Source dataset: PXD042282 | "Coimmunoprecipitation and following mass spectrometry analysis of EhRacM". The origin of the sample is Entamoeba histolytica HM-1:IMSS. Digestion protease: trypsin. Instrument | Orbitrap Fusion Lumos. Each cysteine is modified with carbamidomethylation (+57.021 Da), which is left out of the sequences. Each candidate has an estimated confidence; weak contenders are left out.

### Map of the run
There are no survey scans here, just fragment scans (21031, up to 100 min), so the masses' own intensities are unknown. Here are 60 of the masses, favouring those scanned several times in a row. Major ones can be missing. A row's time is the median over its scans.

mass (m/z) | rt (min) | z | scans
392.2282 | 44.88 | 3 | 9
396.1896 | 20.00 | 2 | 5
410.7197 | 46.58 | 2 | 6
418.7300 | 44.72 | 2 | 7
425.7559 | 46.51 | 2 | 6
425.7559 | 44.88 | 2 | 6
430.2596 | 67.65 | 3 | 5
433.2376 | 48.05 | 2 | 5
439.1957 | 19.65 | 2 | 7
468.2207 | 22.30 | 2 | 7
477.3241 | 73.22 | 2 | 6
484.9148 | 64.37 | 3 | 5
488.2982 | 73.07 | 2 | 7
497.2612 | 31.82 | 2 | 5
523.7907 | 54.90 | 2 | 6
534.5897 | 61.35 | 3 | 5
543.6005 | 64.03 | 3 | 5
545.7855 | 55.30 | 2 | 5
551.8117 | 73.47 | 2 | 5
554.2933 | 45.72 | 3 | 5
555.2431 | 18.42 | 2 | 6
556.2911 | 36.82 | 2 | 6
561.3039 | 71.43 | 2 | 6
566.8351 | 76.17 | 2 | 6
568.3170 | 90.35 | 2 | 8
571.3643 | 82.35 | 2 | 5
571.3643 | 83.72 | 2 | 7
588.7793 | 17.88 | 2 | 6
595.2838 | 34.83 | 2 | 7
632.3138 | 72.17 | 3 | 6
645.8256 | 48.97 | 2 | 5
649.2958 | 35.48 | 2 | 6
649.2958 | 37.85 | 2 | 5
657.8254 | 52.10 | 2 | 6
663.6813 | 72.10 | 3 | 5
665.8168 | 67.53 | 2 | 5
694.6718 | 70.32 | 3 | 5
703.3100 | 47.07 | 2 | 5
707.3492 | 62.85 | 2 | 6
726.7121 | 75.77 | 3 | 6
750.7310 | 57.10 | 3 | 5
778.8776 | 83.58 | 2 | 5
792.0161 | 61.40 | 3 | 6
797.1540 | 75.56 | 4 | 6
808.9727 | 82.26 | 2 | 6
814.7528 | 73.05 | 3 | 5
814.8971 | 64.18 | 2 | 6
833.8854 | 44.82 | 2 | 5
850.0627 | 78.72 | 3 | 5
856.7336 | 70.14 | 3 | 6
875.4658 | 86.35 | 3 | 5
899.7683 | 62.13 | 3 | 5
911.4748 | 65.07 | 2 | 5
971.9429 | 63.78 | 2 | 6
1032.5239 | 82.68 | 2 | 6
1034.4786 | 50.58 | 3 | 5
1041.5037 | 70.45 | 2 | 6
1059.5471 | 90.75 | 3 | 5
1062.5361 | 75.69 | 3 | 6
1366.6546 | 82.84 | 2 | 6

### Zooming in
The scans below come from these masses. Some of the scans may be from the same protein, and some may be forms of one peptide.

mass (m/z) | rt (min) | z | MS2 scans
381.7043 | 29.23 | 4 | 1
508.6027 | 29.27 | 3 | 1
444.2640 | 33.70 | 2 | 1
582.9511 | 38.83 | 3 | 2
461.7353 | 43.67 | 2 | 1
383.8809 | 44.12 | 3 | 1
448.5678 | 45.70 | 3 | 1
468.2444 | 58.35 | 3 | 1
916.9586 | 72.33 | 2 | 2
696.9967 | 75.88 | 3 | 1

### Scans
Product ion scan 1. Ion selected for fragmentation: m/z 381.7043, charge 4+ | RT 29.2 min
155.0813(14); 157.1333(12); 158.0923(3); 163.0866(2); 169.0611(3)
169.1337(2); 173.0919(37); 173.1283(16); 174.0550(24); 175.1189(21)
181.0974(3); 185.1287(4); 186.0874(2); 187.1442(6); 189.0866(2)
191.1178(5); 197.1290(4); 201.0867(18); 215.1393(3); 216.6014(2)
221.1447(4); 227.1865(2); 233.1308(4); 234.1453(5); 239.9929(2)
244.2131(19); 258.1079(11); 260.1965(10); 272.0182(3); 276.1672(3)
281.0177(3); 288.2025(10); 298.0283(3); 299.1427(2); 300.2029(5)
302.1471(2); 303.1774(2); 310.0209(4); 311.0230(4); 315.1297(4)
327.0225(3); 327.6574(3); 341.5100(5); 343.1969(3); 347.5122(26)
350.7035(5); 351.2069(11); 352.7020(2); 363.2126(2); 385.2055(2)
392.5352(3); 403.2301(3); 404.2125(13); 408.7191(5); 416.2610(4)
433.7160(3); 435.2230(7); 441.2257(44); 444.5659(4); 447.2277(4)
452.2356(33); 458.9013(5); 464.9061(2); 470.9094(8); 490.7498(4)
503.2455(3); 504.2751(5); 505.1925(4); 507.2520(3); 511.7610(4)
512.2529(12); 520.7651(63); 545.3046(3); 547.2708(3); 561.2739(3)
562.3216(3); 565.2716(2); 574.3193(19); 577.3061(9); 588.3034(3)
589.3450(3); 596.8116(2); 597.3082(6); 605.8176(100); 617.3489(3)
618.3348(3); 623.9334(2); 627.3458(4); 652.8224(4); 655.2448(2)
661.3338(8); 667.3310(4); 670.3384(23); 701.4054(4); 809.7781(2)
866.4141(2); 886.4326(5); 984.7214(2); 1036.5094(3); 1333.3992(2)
Plausible peptides:
1. IAEGIHSDREIQR: 99%
Assignments: 605.8176 [y10++], 520.7651 [y8++], 173.0919 [internal AE-CO], 452.2356 [y7++], 347.5122 [y8+++], 670.3384 [y11++], 175.1189 [y1], 201.0867 [internal AE], 404.2125 [y10+++], 512.2529 [y8-NH3++], 157.1333 [a2], 351.2069 [y5++], 258.1079 [internal AEG], 577.3061 [y9++], 661.3338 [y11-H2O++], 470.9094 [y12+++], 597.3082 [y10-NH3++], 408.7191 [y6++], 886.4326 [y7-NH3], 447.2277 [y11+++], 511.7610 [y8-H2O++], 701.4054 [y5], 185.1287 [b2], 416.2610 [y3], 545.3046 [y4], 158.0923 [y1-NH3], 385.2055 [y9+++], 303.1774 [y2], 596.8116 [y10-H2O++]

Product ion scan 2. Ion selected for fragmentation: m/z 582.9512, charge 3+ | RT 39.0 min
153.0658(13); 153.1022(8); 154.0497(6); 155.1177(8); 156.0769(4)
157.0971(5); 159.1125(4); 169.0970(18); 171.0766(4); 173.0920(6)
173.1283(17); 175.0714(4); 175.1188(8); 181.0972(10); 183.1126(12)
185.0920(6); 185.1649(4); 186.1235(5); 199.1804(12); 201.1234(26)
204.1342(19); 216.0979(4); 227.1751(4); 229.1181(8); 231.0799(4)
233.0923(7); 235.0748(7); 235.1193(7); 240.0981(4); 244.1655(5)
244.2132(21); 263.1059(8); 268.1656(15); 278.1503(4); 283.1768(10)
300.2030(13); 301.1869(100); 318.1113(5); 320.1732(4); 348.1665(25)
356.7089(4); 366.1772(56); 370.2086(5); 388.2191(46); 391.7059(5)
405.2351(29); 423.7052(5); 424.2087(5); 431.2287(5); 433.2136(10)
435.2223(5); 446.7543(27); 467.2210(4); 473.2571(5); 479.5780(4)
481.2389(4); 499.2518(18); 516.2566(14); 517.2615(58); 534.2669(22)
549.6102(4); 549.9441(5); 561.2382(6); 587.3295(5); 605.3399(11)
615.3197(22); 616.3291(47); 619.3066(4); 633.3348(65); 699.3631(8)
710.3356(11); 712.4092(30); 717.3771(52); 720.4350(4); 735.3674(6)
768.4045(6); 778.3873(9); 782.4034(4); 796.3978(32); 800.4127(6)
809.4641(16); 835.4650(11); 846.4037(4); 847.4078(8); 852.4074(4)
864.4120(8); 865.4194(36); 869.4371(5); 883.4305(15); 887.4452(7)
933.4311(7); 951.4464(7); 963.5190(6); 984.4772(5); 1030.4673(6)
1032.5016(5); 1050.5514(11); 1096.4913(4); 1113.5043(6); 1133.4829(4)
Plausible peptides:
1. EVHPAVYSM[Oxidation]TVESPGK: 99%
Assignments: 301.1869 [y3], 633.3348 [b6], 517.2615 [y5], 366.1772 [b3], 717.3771 [y7], 616.3291 [y6], 388.2191 [y4], 865.4194 [b8-H2O], 796.3978 [b7], 201.1234 [a2], 348.1665 [b3-H2O], 615.3197 [b6-H2O], 534.2669 [b5], 204.1342 [y2], 499.2518 [y5-H2O], 169.0970 [internal PA], 883.4305 [b8], 268.1656 [internal PAV], 516.2566 [b5-H2O], 605.3399 [a6], 283.1768 [y3-H2O], 433.2136 [b8-H2O++], 778.3873 [b7-H2O], 229.1181 [b2], 699.3631 [y7-H2O], 864.4120 [y8], 933.4311 [y9-H2O], 951.4464 [y9], 887.4452 [y9-CH4SO], 235.0748 [internal SM[Oxidation]], 235.1193 [internal HP], 1030.4673 [b9], 1113.5043 [b10-H2O], 768.4045 [a7], 800.4127 [y8-CH4SO], 185.0920 [internal SP], 431.2287 [internal PAVY], 186.1235 [y2-H2O], 423.7052 [y8-H2O++], 370.2086 [y4-H2O], 157.0971 [internal SP-CO], 467.2210 [y9-H2O++], 1096.4913 [y10-H2O], 846.4037 [y8-H2O]

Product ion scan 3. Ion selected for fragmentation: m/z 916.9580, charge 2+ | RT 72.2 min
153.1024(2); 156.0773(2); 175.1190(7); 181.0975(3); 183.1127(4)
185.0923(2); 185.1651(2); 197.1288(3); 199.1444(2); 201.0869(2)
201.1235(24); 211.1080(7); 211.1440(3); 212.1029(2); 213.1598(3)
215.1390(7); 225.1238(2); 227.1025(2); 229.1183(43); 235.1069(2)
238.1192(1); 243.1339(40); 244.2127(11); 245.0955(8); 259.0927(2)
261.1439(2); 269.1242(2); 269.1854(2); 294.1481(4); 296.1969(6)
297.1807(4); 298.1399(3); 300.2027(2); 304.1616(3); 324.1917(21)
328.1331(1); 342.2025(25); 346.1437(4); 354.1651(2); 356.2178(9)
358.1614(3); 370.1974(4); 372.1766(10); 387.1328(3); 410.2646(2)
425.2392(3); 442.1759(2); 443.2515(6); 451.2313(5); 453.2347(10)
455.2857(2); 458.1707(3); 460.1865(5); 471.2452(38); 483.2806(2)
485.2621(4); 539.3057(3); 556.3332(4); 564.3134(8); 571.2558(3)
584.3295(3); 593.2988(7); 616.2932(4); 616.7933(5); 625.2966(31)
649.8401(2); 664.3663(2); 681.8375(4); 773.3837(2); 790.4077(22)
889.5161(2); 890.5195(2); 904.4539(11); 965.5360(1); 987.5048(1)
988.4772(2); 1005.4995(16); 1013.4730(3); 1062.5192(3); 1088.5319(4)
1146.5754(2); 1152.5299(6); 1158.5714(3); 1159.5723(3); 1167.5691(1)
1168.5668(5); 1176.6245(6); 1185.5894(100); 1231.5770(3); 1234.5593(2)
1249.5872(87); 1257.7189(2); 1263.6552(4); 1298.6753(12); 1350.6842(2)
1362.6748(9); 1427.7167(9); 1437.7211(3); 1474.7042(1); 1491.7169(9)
Plausible peptides:
1. EVIELPM[Oxidation]TNPELFER: 99%
Assignments: 1185.5894 [y10-CH4SO], 1249.5872 [y10], 229.1183 [b2], 243.1339 [internal IE], 471.2452 [b4], 625.2966 [y10++], 342.2025 [b3], 201.1235 [a2], 790.4077 [y6], 324.1917 [b3-H2O], 1005.4995 [y8], 1298.6753 [y11-CH4SO], 904.4539 [y7], 453.2347 [b4-H2O], 1362.6748 [y11], 1427.7167 [y12-CH4SO], 1491.7169 [y12], 356.2178 [internal IEL], 564.3134 [y4], 245.0955 [internal PM[Oxidation]], 593.2988 [y10-CH4SO++], 211.1080 [b2-H2O], 175.1190 [y1], 215.1390 [internal IE-CO], 443.2515 [a4], 1152.5299 [y9], 460.1865 [internal PM[Oxidation]TN], 451.2313 [y3], 616.7933 [y10-H2O++ M+1], 681.8375 [y11++], 1088.5319 [y9-CH4SO], 616.2932 [y10-H2O++], 346.1437 [internal PM[Oxidation]T], 556.3332 [a5], 1231.5770 [y10-H2O], 213.1598 [internal VI], 584.3295 [b5], 304.1616 [y2], 211.1440 [internal LP], 185.1651 [internal VI-CO], 227.1025 [internal PE], 212.1029 [internal NP], 455.2857 [internal VIEL], 225.1238 [internal IE-H2O], 773.3837 [y6-NH3], 988.4772 [y8-NH3], 649.8401 [y11-CH4SO++], 328.1331 [internal PM[Oxidation]T-H2O]

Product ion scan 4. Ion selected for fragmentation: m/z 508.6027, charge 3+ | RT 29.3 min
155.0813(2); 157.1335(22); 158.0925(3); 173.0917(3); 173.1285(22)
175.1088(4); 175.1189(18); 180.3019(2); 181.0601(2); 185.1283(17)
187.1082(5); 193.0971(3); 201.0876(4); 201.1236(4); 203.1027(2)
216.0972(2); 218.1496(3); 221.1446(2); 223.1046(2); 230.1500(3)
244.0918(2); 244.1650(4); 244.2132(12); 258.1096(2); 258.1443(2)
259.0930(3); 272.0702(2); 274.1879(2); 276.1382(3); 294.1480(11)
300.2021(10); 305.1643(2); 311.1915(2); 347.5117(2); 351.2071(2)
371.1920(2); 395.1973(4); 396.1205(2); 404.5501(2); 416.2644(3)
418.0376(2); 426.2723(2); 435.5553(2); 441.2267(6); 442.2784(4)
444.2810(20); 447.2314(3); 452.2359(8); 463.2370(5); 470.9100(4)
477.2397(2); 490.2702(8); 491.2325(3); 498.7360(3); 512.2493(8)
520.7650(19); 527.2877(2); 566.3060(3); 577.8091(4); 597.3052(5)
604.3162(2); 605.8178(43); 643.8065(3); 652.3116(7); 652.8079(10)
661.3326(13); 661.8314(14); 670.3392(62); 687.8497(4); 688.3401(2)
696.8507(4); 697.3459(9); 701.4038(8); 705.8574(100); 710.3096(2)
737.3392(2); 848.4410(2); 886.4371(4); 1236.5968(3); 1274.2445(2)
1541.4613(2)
The same neutral mass as scan 1, in a different charge state and at about the same time. Recurring here: that scan's y5, y5++, y7++, y8++, y10++, y11++, y11+++ and y12+++.
Plausible peptides:
1. IAEGIHSDREIQR: 99%
Assignments: 705.8574 [y12++], 670.3392 [y11++], 605.8178 [y10++], 157.1335 [a2], 520.7650 [y8++], 175.1189 [y1], 185.1283 [b2], 661.8314 [y11-NH3++], 661.3326 [y11-H2O++], 697.3459 [y12-NH3++], 452.2359 [y7++], 512.2493 [y8-NH3++], 701.4038 [y5], 597.3052 [y10-NH3++], 201.0876 [internal AE], 696.8507 [y12-H2O++], 886.4371 [y7-NH3], 470.9100 [y12+++], 416.2644 [y3], 158.0925 [y1-NH3], 447.2314 [y11+++], 173.0917 [internal AE-CO], 371.1920 [b4], 258.1096 [internal AEG], 351.2071 [y5++]

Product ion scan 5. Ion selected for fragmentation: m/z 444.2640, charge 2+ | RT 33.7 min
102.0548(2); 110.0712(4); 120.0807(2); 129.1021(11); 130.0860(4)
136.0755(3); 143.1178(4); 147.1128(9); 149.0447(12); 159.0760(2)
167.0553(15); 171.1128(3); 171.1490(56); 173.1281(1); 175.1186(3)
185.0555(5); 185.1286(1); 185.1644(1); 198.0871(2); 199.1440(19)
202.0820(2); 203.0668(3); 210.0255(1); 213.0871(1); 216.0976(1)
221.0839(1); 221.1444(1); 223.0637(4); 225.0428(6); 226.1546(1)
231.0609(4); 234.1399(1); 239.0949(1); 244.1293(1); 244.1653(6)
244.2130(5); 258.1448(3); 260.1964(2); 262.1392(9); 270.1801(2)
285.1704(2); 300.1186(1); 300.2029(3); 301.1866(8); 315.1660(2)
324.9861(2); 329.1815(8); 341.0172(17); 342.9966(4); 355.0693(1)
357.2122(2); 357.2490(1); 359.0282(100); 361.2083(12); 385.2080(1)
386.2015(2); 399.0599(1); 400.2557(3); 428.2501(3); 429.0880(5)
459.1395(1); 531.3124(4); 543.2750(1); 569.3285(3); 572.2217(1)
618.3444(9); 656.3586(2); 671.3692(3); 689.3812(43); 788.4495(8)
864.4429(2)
Plausible peptides:
1. VVASGIVDK: 99%
Assignments: 171.1490 [a2], 689.3812 [y7], 199.1440 [b2], 361.2083 [y3], 129.1021 [y1-H2O], 147.1128 [y1], 262.1392 [y2], 618.3444 [y6], 788.4495 [y8], 329.1815 [internal ASGI], 531.3124 [y5], 130.0860 [y1-NH3], 258.1448 [internal VAS], 671.3692 [y7-H2O], 270.1801 [b3], 198.0871 [internal ASG-H2O], 357.2122 [b4], 315.1660 [internal VASG], 216.0976 [internal ASG], 244.1293 [y2-H2O], 385.2080 [internal GIVD]

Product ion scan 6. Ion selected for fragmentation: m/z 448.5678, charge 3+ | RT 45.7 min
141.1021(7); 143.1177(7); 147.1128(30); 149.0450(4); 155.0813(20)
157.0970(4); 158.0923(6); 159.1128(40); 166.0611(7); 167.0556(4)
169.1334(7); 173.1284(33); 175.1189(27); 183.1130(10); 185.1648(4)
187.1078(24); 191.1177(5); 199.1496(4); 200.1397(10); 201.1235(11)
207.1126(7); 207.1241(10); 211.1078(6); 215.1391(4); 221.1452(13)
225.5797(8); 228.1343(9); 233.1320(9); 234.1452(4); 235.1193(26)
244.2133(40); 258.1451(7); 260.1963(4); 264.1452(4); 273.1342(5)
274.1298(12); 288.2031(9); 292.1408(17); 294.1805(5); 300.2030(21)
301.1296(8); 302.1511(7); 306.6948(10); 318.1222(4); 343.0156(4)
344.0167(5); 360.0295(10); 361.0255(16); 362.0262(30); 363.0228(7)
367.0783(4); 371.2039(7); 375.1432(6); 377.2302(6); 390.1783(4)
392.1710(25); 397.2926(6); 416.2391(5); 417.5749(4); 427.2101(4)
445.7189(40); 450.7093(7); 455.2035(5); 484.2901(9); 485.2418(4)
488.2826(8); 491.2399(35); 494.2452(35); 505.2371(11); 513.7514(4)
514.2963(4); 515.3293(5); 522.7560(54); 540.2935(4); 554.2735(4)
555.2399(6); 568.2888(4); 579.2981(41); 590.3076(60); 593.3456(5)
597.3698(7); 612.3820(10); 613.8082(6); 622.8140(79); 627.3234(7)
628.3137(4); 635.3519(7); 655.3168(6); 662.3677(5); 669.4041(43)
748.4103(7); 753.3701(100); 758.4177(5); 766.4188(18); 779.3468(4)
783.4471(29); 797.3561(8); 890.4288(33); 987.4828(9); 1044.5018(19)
Plausible peptides:
1. VSLGPHYVVGCR: 99%
Assignments: 753.3701 [y6], 622.8140 [y11++], 590.3076 [y5], 522.7560 [y9++], 579.2981 [y10++], 445.7189 [y7++], 159.1128 [a2], 494.2452 [y8++], 491.2399 [y4], 890.4288 [y7], 173.1284 [internal SL-CO], 175.1189 [y1], 235.1193 [internal PH], 392.1710 [y3], 187.1078 [b2], 155.0813 [internal GP], 1044.5018 [y9], 292.1408 [internal GPH], 201.1235 [internal SL], 207.1241 [internal PH-CO], 183.1130 [internal SL-H2O], 987.4828 [y8], 301.1296 [internal HY], 258.1451 [internal SLG], 375.1432 [y3-NH3], 158.0923 [y1-NH3], 613.8082 [y11-H2O++], 273.1342 [internal HY-CO], 455.2035 [internal GPHY], 318.1222 [y2-NH3], 157.0970 [internal VG]

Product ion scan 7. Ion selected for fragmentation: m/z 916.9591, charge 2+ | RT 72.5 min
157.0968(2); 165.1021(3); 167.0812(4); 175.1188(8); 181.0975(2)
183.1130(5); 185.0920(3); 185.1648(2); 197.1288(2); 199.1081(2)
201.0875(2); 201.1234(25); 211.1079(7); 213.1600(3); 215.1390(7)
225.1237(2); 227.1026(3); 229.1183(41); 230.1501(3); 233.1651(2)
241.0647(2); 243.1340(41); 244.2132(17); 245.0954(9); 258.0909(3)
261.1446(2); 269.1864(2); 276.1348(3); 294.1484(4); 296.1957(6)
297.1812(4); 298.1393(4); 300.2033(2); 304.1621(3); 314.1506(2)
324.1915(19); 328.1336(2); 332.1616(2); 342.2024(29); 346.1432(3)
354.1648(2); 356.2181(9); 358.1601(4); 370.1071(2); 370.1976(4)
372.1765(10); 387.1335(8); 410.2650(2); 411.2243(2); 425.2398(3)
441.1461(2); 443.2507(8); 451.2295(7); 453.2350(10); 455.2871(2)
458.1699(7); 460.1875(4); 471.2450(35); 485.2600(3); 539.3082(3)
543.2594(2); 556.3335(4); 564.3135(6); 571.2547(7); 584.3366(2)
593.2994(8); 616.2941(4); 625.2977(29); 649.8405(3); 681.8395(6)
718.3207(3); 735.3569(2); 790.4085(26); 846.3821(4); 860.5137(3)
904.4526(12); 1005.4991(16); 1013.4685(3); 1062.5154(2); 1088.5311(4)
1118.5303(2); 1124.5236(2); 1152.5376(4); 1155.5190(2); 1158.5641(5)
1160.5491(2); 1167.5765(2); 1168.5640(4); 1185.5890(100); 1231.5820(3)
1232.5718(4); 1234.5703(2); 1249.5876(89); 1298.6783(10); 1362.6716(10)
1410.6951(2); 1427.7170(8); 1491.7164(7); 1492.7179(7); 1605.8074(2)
The same precursor as scan 3 and at about the same time. Shared peaks include scan 3's y7, y8, y9, y10, y10++, y11, y11++ and y12.
Plausible peptides:
1. EVIELPM[Oxidation]TNPELFER: 99%
Assignments: 1185.5890 [y10-CH4SO], 1249.5876 [y10], 229.1183 [b2], 243.1340 [internal IE], 471.2450 [b4], 625.2977 [y10++], 342.2024 [b3], 790.4085 [y6], 201.1234 [a2], 324.1915 [b3-H2O], 1005.4991 [y8], 904.4526 [y7], 1362.6716 [y11], 1298.6783 [y11-CH4SO], 453.2350 [b4-H2O], 245.0954 [internal PM[Oxidation]], 356.2181 [internal IEL], 1427.7170 [y12-CH4SO], 593.2994 [y10-CH4SO++], 175.1188 [y1], 443.2507 [a4], 1492.7179 [y12 M+1], 215.1390 [internal IE-CO], 211.1079 [b2-H2O], 1491.7164 [y12], 451.2295 [y3], 564.3135 [y4], 681.8395 [y11++], 460.1875 [internal PM[Oxidation]TN], 1088.5311 [y9-CH4SO], 616.2941 [y10-H2O++], 1152.5376 [y9], 1232.5718 [y10-NH3], 304.1621 [y2], 213.1600 [internal VI], 1231.5820 [y10-H2O], 346.1432 [internal PM[Oxidation]T], 227.1026 [internal PE], 649.8405 [y11-CH4SO++], 185.1648 [internal VI-CO], 455.2871 [internal VIEL], 225.1237 [internal IE-H2O], 328.1336 [internal PM[Oxidation]T-H2O], 199.1081 [internal PE-CO]

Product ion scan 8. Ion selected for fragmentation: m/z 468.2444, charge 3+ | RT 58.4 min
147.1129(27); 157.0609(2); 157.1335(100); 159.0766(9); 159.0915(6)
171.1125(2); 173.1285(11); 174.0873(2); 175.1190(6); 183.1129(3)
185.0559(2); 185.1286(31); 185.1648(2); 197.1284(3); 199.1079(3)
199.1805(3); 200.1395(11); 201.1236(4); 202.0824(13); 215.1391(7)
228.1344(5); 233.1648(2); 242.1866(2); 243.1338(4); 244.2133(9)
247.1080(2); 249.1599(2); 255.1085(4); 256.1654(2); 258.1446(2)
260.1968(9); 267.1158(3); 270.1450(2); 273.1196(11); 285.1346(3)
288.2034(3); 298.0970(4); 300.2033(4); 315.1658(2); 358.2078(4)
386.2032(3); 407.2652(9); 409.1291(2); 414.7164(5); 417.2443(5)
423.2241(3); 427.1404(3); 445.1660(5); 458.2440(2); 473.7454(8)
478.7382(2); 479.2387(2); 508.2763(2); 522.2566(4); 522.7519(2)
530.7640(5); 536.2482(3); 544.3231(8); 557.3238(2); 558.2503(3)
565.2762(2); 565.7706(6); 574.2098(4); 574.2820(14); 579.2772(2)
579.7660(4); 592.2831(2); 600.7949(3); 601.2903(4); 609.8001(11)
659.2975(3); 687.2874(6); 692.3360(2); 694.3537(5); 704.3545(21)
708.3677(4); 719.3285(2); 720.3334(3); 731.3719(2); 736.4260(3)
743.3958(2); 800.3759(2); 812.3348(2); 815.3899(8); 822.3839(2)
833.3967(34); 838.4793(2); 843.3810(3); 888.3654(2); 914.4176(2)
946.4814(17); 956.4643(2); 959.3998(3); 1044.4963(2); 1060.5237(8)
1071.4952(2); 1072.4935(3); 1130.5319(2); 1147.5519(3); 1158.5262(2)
Plausible peptides:
1. ALASNLECHFLK: 99%
Assignments: 157.1335 [a2], 833.3967 [y6], 185.1286 [b2], 147.1129 [y1], 704.3545 [y5], 946.4814 [y7], 574.2820 [y9++], 202.0824 [internal SN], 200.1395 [internal NL-CO], 609.8001 [y10++], 273.1196 [internal ASN], 260.1968 [y2], 159.0766 [internal AS], 407.2652 [y3], 815.3899 [y6-H2O], 473.7454 [y7++], 1060.5237 [y8], 544.3231 [y4], 215.1391 [internal LE-CO], 565.7706 [y9-NH3++], 228.1344 [internal NL], 530.7640 [y8++], 445.1660 [internal CHF], 601.2903 [y10-NH3++], 298.0970 [internal CH], 255.1085 [internal ASN-H2O], 522.2566 [y8-NH3++], 574.2098 [internal ECHF], 243.1338 [internal LE], 427.1404 [internal ECH], 1147.5519 [y9], 285.1346 [internal HF], 600.7949 [y10-H2O++], 386.2032 [internal LASN], 558.2503 [internal CHFL], 315.1658 [internal SNL], 565.2762 [y9-H2O++], 174.0873 [internal SN-CO], 256.1654 [b3], 1130.5319 [y9-NH3], 242.1866 [y2-H2O], 409.1291 [internal ECH-H2O]

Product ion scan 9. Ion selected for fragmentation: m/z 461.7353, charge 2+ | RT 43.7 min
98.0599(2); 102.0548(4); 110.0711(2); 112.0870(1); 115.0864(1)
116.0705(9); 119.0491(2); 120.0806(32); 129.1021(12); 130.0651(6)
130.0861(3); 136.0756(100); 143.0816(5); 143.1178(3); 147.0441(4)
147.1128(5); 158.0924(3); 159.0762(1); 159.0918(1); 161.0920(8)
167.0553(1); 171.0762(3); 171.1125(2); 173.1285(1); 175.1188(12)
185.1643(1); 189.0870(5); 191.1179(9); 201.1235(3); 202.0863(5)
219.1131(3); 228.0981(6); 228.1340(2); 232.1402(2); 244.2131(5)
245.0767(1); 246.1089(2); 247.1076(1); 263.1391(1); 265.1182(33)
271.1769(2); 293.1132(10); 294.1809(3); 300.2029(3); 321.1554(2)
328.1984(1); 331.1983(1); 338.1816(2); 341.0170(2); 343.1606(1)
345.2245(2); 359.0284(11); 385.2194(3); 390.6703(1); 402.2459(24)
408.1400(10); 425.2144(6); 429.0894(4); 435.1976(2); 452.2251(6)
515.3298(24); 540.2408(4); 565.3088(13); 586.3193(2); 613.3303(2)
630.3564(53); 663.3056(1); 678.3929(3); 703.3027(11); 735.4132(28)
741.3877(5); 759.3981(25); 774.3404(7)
Plausible peptides:
1. YEDIGGLR: 99%
Assignments: 136.0756 [Imm-Y], 630.3564 [y6], 265.1182 [a2], 759.3981 [y7], 402.2459 [y4], 515.3298 [y5], 175.1188 [y1], 293.1132 [b2], 408.1400 [b3], 741.3877 [y7-H2O], 102.0548 [Imm-E], 385.2194 [y4-NH3], 143.1178 [internal IG-CO], 158.0924 [y1-NH3], 345.2245 [y3], 228.1340 [internal IGG], 613.3303 [y6-NH3], 171.1125 [internal IG], 271.1769 [y2-NH3], 328.1984 [y3-NH3], 343.1606 [internal DIGG], 112.0870 [Imm-R-NH3], 245.0767 [internal ED]
Likely interfering peptide: STGLINYR (2+), giving 189.0870 [b2], 246.1089 [b3], 338.1816 [y2], 452.2251 [y3], 565.3088 [y4], 586.3193 [b6], 678.3929 [y5], 735.4132 [y6]

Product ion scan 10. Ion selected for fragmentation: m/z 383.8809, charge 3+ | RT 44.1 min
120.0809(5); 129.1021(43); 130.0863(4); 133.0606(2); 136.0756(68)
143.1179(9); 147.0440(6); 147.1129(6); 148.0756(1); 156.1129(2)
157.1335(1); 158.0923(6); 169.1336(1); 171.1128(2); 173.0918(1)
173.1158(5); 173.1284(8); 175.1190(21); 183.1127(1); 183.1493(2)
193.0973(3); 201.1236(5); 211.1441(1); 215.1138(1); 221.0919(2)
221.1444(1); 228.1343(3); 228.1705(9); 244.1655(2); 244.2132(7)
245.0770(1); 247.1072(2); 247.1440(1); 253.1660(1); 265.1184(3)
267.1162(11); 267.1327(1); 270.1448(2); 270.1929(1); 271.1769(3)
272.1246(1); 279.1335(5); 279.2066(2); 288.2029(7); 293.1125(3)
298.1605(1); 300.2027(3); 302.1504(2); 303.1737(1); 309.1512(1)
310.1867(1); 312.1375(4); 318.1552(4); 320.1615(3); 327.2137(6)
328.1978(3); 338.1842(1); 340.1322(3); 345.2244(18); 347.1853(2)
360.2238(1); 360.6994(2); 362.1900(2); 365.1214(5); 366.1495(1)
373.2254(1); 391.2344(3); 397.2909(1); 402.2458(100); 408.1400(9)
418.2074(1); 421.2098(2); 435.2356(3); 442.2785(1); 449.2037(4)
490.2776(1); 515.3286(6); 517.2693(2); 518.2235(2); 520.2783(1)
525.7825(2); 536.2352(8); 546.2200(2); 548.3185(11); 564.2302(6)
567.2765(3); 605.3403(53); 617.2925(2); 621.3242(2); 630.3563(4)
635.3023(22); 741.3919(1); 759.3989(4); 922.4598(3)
Relative to scan 9, the neutral mass is about 227.16 Da heavier. Shared peaks include scan 9's y1, y3, y4, y5, y6 and y7. Moved by the same mass: scan 9's b2 to 520.2783 (b4 here), b3 to 635.3023 (b5 here).
Plausible peptides:
1. VKYEDIGGLR: 99%
Assignments: 402.2458 [y4], 136.0756 [Imm-Y], 635.3023 [b5], 175.1190 [y1], 345.2244 [y3], 228.1705 [b2], 143.1179 [internal IG-CO], 408.1400 [internal YED], 536.2352 [internal KYED], 288.2029 [y2], 515.3286 [y5], 158.0923 [y1-NH3], 327.2137 [y3-H2O], 173.1158 [y3++], 759.3989 [y7], 318.1552 [b5++], 630.3563 [y6], 271.1769 [y2-NH3], 293.1125 [internal YE], 391.2344 [b3], 922.4598 [y8], 265.1184 [internal YE-CO], 328.1978 [y3-NH3], 228.1343 [internal IGG], 171.1128 [internal IG], 525.7825 [y9++], 517.2693 [y9-NH3++], 421.2098 [internal KYE], 617.2925 [b5-H2O], 373.2254 [b3-H2O], 270.1929 [y2-H2O], 211.1441 [b2-NH3], 520.2783 [b4], 309.1512 [b5-H2O++], 245.0770 [internal ED], 741.3919 [y7-H2O]

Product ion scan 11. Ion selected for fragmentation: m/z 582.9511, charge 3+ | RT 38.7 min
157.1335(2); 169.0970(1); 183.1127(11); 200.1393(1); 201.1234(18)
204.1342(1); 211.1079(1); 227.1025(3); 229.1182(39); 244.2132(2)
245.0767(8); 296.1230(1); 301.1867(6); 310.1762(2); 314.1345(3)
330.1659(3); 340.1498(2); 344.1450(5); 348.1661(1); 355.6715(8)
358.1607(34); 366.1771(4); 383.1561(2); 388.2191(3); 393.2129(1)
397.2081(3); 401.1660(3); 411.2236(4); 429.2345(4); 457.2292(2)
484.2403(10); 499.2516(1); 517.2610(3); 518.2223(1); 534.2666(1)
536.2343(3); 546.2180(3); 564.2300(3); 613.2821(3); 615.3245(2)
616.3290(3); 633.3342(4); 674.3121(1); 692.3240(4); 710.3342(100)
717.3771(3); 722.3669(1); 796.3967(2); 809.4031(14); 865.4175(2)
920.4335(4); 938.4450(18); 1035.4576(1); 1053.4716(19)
The same precursor as scan 2 and at about the same time. The peaks in common include that scan's b6, b7, y2, y3, y4, y5, y6 and y7.
Plausible peptides:
1. EVHPAVYSM[Oxidation]TVESPGK: 99%
Assignments: 229.1182 [b2], 201.1234 [a2], 809.4031 [y15++], 301.1867 [y3], 366.1771 [b3], 633.3342 [b6], 517.2610 [y5], 314.1345 [internal ESP], 330.1659 [internal TVE], 717.3771 [y7], 616.3290 [y6], 388.2191 [y4], 796.3967 [b7], 865.4175 [b8-H2O], 615.3245 [b6-H2O], 348.1661 [b3-H2O], 211.1079 [b2-H2O], 204.1342 [y2], 499.2516 [y5-H2O], 534.2666 [b5], 296.1230 [internal ESP-H2O]
Likely interfering peptide: LDEVPESSYK (2+), giving 310.1762 [y2], 358.1607 [b3], 397.2081 [y3], 457.2292 [b4], 484.2403 [y4], 613.2821 [y5], 710.3342 [y6], 938.4450 [y8], 1053.4716 [y9]

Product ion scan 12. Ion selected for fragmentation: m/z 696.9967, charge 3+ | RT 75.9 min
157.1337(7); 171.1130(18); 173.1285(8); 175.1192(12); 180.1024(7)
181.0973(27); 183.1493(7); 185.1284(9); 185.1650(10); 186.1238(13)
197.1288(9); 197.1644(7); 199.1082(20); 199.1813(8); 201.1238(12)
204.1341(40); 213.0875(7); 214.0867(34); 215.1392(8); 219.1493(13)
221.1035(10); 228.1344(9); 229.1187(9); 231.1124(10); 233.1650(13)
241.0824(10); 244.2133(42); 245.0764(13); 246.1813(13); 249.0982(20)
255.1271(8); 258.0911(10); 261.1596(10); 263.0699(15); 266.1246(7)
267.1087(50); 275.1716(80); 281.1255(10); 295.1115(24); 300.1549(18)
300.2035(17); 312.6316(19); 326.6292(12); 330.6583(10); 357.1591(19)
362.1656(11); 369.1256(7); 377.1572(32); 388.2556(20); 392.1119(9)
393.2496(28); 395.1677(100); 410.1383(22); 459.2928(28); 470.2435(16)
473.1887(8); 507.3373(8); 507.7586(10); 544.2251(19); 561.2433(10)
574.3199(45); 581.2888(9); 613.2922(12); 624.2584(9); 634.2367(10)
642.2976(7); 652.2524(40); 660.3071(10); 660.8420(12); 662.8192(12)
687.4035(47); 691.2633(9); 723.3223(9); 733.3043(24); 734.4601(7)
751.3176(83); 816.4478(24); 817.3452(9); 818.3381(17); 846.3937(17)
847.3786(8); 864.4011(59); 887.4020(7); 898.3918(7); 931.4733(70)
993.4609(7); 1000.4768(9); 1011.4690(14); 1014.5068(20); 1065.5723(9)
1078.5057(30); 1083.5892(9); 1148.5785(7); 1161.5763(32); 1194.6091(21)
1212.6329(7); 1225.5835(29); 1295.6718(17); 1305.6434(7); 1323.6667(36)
Plausible peptides:
1. EHQPCVIFM[Oxidation]DEIDAIAGK: 99%
Assignments: 395.1677 [b3], 751.3176 [b6], 275.1716 [y3], 931.4733 [y9], 864.4011 [b7], 267.1087 [b2], 687.4035 [y7], 574.3199 [y6], 204.1341 [y2], 652.2524 [b5], 1161.5763 [y11-CH4SO], 377.1572 [b3-H2O], 1078.5057 [y10], 1225.5835 [y11], 459.2928 [y5], 816.4478 [y8], 733.3043 [b6-H2O], 295.1115 [internal FM[Oxidation]], 410.1383 [internal FM[Oxidation]D], 388.2556 [y4], 1014.5068 [y10-CH4SO], 249.0982 [b2-H2O], 357.1591 [internal PCV], 300.1549 [internal IDA], 846.3937 [b7-H2O], 470.2435 [internal PCVI], 263.0699 [internal M[Oxidation]D], 1011.4690 [b8], 233.1650 [internal IF-CO], 245.0764 [internal DE], 186.1238 [y2-H2O], 613.2922 [y11++], 201.1238 [internal ID-CO], 326.6292 [b5++], 261.1596 [internal IF], 634.2367 [b5-H2O], 258.0911 [internal PC], 229.1187 [internal ID], 392.1119 [internal M[Oxidation]DE], 723.3223 [a6], 581.2888 [y11-CH4SO++], 185.1284 [internal AI], 624.2584 [a5], 847.3786 [b7-NH3], 473.1887 [internal DEID], 266.1246 [internal HQ], 157.1337 [internal AI-CO], 993.4609 [b8-H2O]

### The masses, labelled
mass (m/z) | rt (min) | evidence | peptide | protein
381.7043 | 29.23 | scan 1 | IAEGIHSDREIQR | 26S protease regulatory subunit, putative (C4LZW8)
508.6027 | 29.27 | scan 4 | IAEGIHSDREIQR | 26S protease regulatory subunit, putative (C4LZW8)
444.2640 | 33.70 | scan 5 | VVASGIVDK | 26S protease regulatory subunit, putative (C4LZW8)
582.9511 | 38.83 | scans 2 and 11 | EVHPAVYSM[Oxidation]TVESPGK | 26S protease regulatory subunit, putative (C4LZW8)
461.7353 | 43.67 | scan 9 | YEDIGGLR | 26S protease regulatory subunit, putative (C4LZW8)
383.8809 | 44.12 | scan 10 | VKYEDIGGLR | 26S protease regulatory subunit, putative (C4LZW8)
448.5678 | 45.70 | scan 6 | VSLGPHYVVGCR | 26S protease regulatory subunit, putative (C4LZW8)
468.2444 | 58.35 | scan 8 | ALASNLECHFLK | 26S protease regulatory subunit, putative (C4LZW8)
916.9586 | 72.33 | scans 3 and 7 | EVIELPM[Oxidation]TNPELFER | 26S protease regulatory subunit, putative (C4LZW8)
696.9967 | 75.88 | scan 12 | EHQPCVIFM[Oxidation]DEIDAIAGK | 26S protease regulatory subunit, putative (C4LZW8)

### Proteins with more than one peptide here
- Scans 1, 2, 3, 4, 5, 6, 7, 8, 9, 10, 11 and 12: 9 peptides of 26S protease regulatory subunit, putative (EHI_194570, C4LZW8). These scans cover residues 75-86, 116-141, 149-163, 188-208, 226-243 and 245-257 of its 391 residues.